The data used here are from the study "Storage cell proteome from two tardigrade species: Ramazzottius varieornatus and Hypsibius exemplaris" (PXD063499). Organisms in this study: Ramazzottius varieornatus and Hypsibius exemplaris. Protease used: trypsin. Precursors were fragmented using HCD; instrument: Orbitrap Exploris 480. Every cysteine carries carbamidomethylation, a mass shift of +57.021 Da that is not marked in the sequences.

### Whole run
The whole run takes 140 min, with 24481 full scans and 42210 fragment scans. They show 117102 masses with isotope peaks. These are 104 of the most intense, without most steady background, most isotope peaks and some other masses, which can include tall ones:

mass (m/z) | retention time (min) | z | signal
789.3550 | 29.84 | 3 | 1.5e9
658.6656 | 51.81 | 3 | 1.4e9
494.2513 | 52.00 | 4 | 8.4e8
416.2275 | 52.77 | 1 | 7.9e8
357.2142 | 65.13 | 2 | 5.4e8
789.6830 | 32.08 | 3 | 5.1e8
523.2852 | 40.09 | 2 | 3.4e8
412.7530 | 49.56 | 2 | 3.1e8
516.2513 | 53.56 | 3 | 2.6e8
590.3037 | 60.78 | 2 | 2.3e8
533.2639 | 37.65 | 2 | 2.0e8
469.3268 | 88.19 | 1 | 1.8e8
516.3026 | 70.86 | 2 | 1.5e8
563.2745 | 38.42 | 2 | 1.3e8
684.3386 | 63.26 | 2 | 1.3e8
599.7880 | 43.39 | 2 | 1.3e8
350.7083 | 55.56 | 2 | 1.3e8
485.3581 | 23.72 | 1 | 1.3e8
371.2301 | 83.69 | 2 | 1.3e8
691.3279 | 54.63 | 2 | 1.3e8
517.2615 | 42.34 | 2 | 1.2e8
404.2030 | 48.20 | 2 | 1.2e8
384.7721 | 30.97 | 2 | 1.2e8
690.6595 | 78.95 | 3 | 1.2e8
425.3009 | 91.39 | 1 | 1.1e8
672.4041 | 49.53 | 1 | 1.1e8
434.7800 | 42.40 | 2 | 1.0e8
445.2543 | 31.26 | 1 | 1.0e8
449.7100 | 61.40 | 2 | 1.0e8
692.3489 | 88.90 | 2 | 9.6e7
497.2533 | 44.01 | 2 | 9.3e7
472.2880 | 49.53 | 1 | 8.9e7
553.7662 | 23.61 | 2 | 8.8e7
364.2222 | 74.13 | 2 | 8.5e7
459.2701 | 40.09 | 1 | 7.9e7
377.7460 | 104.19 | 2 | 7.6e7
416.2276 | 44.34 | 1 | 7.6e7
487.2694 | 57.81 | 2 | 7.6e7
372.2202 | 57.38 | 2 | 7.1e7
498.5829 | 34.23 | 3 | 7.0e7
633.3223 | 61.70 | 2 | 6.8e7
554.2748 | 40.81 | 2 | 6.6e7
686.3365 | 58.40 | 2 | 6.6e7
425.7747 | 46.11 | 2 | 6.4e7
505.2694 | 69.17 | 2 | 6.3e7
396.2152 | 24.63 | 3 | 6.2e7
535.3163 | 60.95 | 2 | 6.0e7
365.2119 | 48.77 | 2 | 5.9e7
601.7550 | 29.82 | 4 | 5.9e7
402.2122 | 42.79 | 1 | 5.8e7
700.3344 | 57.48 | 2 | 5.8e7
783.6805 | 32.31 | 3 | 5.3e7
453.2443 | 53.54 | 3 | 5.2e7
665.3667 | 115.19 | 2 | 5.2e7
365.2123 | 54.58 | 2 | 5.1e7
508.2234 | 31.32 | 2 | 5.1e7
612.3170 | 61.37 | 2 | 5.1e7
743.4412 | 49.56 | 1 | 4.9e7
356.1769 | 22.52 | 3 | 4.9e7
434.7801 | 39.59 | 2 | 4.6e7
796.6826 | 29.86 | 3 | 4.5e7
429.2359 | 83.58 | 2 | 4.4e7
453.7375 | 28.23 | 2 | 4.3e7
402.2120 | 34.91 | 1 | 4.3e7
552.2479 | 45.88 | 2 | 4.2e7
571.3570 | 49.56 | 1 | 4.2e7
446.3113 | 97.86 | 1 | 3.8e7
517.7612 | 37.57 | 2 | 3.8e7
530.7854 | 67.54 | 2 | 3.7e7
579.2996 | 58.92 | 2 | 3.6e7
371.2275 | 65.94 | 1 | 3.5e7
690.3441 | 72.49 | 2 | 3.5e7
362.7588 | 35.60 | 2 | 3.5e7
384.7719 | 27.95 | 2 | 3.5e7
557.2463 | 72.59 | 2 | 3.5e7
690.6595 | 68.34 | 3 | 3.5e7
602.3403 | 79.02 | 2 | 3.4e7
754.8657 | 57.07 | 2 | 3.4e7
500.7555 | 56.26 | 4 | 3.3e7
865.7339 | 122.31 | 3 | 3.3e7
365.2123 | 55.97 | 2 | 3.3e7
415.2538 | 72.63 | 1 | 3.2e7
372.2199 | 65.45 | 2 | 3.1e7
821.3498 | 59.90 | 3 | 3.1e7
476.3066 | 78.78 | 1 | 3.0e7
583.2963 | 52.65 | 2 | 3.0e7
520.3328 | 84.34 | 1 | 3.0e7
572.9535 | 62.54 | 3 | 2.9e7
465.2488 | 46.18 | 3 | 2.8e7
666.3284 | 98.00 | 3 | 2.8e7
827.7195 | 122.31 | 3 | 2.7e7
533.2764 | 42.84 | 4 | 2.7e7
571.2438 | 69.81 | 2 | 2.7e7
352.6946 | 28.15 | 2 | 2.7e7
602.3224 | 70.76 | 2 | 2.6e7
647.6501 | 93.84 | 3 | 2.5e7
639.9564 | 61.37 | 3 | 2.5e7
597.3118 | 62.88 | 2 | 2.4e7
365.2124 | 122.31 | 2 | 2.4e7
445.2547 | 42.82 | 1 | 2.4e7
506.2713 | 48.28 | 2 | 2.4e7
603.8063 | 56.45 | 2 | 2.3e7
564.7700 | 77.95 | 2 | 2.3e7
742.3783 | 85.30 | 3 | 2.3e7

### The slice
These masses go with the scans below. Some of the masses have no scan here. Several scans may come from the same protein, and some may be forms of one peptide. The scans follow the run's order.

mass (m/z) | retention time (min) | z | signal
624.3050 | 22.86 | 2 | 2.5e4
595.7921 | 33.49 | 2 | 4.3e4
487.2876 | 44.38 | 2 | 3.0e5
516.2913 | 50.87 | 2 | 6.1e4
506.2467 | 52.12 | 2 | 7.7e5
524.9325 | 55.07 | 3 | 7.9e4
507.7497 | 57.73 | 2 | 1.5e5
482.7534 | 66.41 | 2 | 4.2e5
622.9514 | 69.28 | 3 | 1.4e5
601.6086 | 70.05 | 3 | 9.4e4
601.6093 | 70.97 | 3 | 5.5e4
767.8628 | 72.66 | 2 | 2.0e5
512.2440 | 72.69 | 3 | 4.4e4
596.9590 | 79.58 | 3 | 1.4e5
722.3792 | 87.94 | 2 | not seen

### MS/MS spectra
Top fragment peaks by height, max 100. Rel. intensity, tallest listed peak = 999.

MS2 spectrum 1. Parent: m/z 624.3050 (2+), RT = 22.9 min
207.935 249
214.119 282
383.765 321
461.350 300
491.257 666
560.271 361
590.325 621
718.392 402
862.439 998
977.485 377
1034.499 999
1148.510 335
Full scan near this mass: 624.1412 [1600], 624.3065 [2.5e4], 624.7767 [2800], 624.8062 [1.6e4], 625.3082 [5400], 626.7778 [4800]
Hits: {"VNGDGSQVTNTR": "99%"}
Protein: Uncharacterized protein (BV898_00134, A0A1W0XET5)
Assignments: 491.26 is y4, 590.33 is y5 +V, 718.39 is y6 +Q, 862.44 is y8 +GS, 1034.50 is y10 +GD, 214.12 is b2 +VN

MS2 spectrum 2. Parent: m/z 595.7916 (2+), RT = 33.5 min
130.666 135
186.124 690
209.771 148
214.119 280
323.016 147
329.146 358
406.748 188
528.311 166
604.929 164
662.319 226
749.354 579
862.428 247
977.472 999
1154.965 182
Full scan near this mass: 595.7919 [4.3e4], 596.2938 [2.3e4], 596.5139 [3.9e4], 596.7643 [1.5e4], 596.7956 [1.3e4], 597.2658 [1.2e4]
Hits: {"NVDISTNANSR": "90%"}
Protein: ATP-binding cassette sub-family F member 3 (BV898_06355, A0A1W0WWM0)
Assignments: 662.32 is y6, 749.35 is y7 +S, 862.43 is y8 +I, 977.47 is y9 +D, 214.12 is b2 +NV, 329.15 is b3 +D, 186.12 is a2

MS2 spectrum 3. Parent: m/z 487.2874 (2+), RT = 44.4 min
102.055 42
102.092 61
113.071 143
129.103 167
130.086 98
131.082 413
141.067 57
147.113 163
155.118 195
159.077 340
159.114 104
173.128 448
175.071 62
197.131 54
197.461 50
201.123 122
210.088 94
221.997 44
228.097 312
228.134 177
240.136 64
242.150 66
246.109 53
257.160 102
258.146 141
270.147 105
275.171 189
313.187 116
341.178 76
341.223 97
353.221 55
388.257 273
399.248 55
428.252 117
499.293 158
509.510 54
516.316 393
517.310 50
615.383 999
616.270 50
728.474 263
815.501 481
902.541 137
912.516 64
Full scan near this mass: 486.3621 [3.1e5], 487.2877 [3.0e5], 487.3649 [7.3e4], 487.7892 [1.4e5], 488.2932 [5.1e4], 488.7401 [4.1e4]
Hits: {"ASSIVQLQK": "99%"}
Protein: Nucleolar protein 58 (BV898_05340, A0A1W0WZZ5)
Assignments: 147.11 is y1 +K, 275.17 is y2 +Q, 388.26 is y3 +L, 516.32 is y4 +Q, 615.38 is y5 +V, 728.47 is y6 +I, 815.50 is y7 +S, 902.54 is y8 +S, 159.08 is b2 +AS, 246.11 is b3 +S, 129.10 is y1-18, 130.09 is y1-17, 257.16 is y2-18, 258.15 is y2-17, 499.29 is y4-17, 399.25 is y7-18(2+), 141.07 is b2-18, 228.10 is b3-18, 341.18 is b4-18, 131.08 is a2, 173.13 is int. SI-28, 175.07 is int. SS, 201.12 is int. SI, 228.13 is int. VQ, 242.15 is int. QL, 428.25 is int. SIVQ

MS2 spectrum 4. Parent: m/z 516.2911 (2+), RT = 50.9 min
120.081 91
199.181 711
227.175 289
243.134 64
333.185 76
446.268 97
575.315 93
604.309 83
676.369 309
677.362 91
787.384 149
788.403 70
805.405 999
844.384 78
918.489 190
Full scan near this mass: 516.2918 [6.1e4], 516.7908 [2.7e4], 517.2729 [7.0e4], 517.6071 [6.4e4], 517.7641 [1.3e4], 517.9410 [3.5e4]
Hits: {"IIETELSAR": "99%"}
Protein: ATP-binding cassette sub-family F member 3 (BV898_06355, A0A1W0WWM0)
Assignments: 333.19 is y3 +SAR, 446.27 is y4 +L, 575.32 is y5 +E, 805.41 is y7 +ET, 918.49 is y8 +I, 227.18 is b2 +II, 199.18 is a2, 243.13 is int. IE

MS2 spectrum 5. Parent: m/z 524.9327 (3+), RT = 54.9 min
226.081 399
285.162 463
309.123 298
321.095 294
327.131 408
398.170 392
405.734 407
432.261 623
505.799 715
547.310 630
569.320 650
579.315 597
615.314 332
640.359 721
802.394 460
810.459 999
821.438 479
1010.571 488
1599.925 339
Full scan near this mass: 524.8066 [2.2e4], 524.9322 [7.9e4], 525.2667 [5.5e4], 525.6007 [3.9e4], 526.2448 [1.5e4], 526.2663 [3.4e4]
Hits: {"ENTAM[+15.9949]SLGLAHGLSR": "90%"}
Protein: Nucleolar protein 58 (BV898_05340, A0A1W0WZZ5)
Assignments: 432.26 is y4, 569.32 is y5 +H, 285.16 is y5(2+), 640.36 is y6 +A, 810.46 is y8 +GL, 405.73 is y8(2+), 1010.57 is y10 +SL, 505.80 is y10(2+), 579.32 is y11(2+) +M[+15.9949], 547.31 is y11-64(2+), 226.08 is b2-18, 327.13 is b3-18, 398.17 is b4-18

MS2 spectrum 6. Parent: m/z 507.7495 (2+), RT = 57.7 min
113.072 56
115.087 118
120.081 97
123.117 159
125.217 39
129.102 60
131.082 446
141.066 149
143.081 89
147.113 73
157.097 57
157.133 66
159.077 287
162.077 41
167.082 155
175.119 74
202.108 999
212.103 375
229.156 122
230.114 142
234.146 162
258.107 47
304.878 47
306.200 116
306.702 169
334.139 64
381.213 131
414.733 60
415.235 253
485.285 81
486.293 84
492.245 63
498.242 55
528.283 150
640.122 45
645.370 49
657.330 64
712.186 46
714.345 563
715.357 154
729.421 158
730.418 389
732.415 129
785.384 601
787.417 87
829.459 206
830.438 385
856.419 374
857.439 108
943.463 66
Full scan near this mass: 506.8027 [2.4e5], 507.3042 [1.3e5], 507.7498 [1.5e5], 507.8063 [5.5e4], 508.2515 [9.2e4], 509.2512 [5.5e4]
Hits: {"ASAAGEFFSK": "99%"}
Protein: Low-density lipoprotein receptor-related protein 1 (BV898_12126, A0A1W0WEM3)
Assignments: 147.11 is y1 +K, 234.15 is y2 +S, 381.21 is y3 +F, 528.28 is y4 +F, 657.33 is y5 +E, 714.35 is y6 +G, 785.38 is y7 +A, 856.42 is y8 +A, 943.46 is y9 +S, 159.08 is b2 +AS, 230.11 is b3 +A, 129.10 is y1-18, 141.07 is b2-18, 212.10 is b3-18, 131.08 is a2, 115.09 is int. AA-28, 143.08 is int. AA, 258.11 is int. AGE, 334.14 is int. GEF, 120.08 is immonium F

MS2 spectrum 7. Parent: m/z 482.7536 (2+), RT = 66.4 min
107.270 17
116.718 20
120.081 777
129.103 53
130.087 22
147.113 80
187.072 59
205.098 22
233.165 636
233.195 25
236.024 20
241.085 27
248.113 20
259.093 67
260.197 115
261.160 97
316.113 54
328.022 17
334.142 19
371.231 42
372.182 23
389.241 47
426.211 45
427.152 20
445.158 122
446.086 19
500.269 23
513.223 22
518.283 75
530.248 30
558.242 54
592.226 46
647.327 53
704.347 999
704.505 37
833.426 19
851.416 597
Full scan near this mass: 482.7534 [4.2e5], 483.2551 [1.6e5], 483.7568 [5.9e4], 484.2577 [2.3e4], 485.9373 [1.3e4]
Hits: {"LFGEEELK": "99%"}
Protein: Nucleolar protein 58 (BV898_05340, A0A1W0WZZ5)
Assignments: 147.11 is y1 +K, 260.20 is y2 +L, 389.24 is y3 +E, 518.28 is y4 +E, 647.33 is y5 +E, 704.35 is y6 +G, 851.42 is y7 +F, 426.21 is y7(2+), 261.16 is b2 +LF, 129.10 is y1-18, 130.09 is y1-17, 371.23 is y3-18, 500.27 is y4-18, 233.17 is a2, 187.07 is int. GE, 205.10 is int. FG, 259.09 is int. EE, 316.11 is int. GEE, 334.14 is int. FGE, 445.16 is int. GEEE, 120.08 is immonium F

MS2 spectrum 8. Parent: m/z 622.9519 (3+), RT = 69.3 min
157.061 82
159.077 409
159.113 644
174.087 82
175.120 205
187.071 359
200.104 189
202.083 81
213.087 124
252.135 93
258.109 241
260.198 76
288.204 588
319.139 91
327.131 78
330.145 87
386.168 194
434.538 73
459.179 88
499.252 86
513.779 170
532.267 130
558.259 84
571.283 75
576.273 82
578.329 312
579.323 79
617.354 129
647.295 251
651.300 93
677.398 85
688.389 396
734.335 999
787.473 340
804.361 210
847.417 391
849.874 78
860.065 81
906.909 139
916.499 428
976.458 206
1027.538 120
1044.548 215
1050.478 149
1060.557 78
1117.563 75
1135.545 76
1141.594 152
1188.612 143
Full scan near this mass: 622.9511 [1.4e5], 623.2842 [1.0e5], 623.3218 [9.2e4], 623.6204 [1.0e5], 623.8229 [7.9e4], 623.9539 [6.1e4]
Hits: {"DAAQISM[+15.9949]GTEISDEDIR": "99%"}
Protein: Nucleolar protein 58 (BV898_05340, A0A1W0WZZ5)
Assignments: 175.12 is y1 +R, 288.20 is y2 +I, 532.27 is y4 +ED, 647.30 is y5 +D, 734.34 is y6 +S, 847.42 is y7 +I, 976.46 is y8 +E, 187.07 is b2 +DA, 258.11 is b3 +A, 386.17 is b4 +Q, 499.25 is b5 +I, 159.08 is a2, 200.10 is int. AQ

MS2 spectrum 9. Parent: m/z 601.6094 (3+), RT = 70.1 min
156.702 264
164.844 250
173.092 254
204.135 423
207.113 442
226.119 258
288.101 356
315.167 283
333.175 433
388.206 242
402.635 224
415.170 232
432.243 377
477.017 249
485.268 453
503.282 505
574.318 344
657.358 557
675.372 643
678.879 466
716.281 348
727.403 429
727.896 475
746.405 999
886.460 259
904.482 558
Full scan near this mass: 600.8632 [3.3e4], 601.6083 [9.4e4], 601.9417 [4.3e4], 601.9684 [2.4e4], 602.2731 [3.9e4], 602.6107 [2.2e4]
Hits: {"FSTTEDAM[+15.9949]SAATAAVEGK": "90%"}
Protein: Nucleolar protein 58 (BV898_05340, A0A1W0WZZ5)
Assignments: 204.14 is y2 +GK, 333.18 is y3 +E, 432.24 is y4 +V, 503.28 is y5 +A, 574.32 is y6 +A, 675.37 is y7 +T, 746.41 is y8 +A, 904.48 is y10 +SA, 315.17 is y3-18, 485.27 is y5-18, 657.36 is y7-18, 886.46 is y10-18, 207.11 is a2, 173.09 is int. AT

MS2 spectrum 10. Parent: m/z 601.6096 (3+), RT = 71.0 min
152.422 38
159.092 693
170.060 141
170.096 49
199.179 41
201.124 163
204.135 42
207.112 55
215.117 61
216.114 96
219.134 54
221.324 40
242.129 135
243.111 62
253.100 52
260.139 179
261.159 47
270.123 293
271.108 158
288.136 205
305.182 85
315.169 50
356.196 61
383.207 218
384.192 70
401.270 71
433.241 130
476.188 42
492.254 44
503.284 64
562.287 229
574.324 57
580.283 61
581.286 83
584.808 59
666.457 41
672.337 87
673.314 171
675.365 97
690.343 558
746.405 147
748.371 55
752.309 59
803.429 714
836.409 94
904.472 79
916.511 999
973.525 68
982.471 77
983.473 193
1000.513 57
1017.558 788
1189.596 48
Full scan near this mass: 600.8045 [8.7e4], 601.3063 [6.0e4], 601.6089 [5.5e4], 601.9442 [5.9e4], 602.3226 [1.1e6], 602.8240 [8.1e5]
Same precursor as scan 9. The peaks in common include scan 9's y2, y5, y6, y7, y8 and y10.
Hits: {"FSTTEDAM[+15.9949]SAATAAVEGK": "90%"}
Protein: Nucleolar protein 58 (BV898_05340, A0A1W0WZZ5)
Assignments: 204.14 is y2 +GK, 503.28 is y5 +AVE, 574.32 is y6 +A, 675.37 is y7 +T, 746.41 is y8 +A, 904.47 is y10 +SA, 752.31 is b7, 315.17 is y3-18, 207.11 is a2

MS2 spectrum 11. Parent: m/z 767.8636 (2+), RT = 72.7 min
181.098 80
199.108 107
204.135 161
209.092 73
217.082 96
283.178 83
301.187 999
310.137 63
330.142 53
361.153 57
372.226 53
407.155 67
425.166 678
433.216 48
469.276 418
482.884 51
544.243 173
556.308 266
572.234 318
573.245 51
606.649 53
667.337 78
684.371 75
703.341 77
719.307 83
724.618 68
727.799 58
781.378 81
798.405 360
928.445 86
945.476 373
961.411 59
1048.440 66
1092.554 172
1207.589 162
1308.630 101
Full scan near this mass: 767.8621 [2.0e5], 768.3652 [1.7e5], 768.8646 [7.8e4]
Hits: {"EPTDFFNQSPAPGK": "99%"}
Protein: Nucleolar protein 58 (BV898_05340, A0A1W0WZZ5)
Assignments: 204.14 is y2 +GK, 301.19 is y3 +P, 372.23 is y4 +A, 469.28 is y5 +P, 556.31 is y6 +S, 684.37 is y7 +Q, 798.41 is y8 +N, 945.48 is y9 +F, 1092.55 is y10 +F, 1207.59 is y11 +D, 1308.63 is y12 +T, 703.34 is y13(2+) +P, 283.18 is y3-18, 667.34 is y7-17, 781.38 is y8-17, 928.45 is y9-17, 209.09 is b2-18, 310.14 is b3-18, 425.17 is b4-18, 572.23 is b5-18, 719.31 is b6-18, 961.41 is b8-18, 1048.44 is b9-18, 199.11 is a2, 217.08 is int. TD, 330.14 is int. NQS

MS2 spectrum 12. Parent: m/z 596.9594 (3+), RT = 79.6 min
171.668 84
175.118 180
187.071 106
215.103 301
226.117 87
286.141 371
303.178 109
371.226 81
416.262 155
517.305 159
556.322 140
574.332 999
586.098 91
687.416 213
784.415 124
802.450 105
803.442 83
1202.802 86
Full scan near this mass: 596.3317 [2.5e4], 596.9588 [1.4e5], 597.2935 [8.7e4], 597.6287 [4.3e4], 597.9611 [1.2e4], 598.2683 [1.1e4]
Hits: {"VDALGETDDADLGTLQR": "99%"}
Protein: Nucleolar protein 58 (BV898_05340, A0A1W0WZZ5)
Assignments: 175.12 is y1 +R, 303.18 is y2 +Q, 416.26 is y3 +L, 517.31 is y4 +T, 574.33 is y5 +G, 687.42 is y6 +L, 802.45 is y7 +D, 215.10 is b2 +VD, 286.14 is b3 +A, 556.32 is y5-18, 187.07 is int. DA

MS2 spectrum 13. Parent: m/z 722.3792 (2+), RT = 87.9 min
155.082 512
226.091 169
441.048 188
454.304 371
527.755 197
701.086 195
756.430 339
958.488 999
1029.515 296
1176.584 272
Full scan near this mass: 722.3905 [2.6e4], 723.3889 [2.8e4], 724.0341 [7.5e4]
Hits: {"GPIFAPDYEPLPK": "90%"}
Protein: DNA topoisomerase I (BV898_13257, A0A1W0WBB3)
Assignments: 454.30 is y4, 958.49 is y8, 1029.52 is y9 +A, 1176.58 is y10 +F, 155.08 is b2 +GP

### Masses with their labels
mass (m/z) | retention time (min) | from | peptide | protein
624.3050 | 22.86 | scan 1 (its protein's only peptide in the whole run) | VNGDGSQVTNTR | Uncharacterized protein (A0A1W0XET5) (rests on one peptide)
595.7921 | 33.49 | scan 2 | NVDISTNANSR | ATP-binding cassette sub-family F member 3 (A0A1W0WWM0)
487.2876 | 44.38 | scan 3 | ASSIVQLQK | Nucleolar protein 58 (A0A1W0WZZ5)
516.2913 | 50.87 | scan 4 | IIETELSAR | ATP-binding cassette sub-family F member 3 (A0A1W0WWM0)
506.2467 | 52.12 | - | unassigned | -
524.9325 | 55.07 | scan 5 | ENTAM[+15.9949]SLGLAHGLSR | Nucleolar protein 58 (A0A1W0WZZ5)
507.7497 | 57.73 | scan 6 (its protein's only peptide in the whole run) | ASAAGEFFSK | Low-density lipoprotein receptor-related protein 1 (A0A1W0WEM3) (rests on one peptide)
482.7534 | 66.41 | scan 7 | LFGEEELK | Nucleolar protein 58 (A0A1W0WZZ5)
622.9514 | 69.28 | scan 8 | DAAQISM[+15.9949]GTEISDEDIR | Nucleolar protein 58 (A0A1W0WZZ5)
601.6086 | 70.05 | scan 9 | FSTTEDAM[+15.9949]SAATAAVEGK | Nucleolar protein 58 (A0A1W0WZZ5)
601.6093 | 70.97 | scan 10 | FSTTEDAM[+15.9949]SAATAAVEGK | Nucleolar protein 58 (A0A1W0WZZ5)
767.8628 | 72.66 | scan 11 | EPTDFFNQSPAPGK | Nucleolar protein 58 (A0A1W0WZZ5)
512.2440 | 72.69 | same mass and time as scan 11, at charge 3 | EPTDFFNQSPAPGK | Nucleolar protein 58 (A0A1W0WZZ5)
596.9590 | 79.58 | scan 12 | VDALGETDDADLGTLQR | Nucleolar protein 58 (A0A1W0WZZ5)
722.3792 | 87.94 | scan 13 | GPIFAPDYEPLPK | DNA topoisomerase I (A0A1W0WBB3)

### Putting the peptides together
- Scans 2 and 4: 2 peptides of ATP-binding cassette sub-family F member 3 (BV898_06355, A0A1W0WWM0). These scans cover residues 535-545 and 724-732 of its 734 residues.
- Scans 3, 5, 7, 8, 9, 10, 11 and 12: 7 peptides of Nucleolar protein 58 (BV898_05340, A0A1W0WZZ5). These scans cover residues 38-46, 50-67, 135-149, 237-253, 373-389, 444-457 and 461-468 of its 540 residues.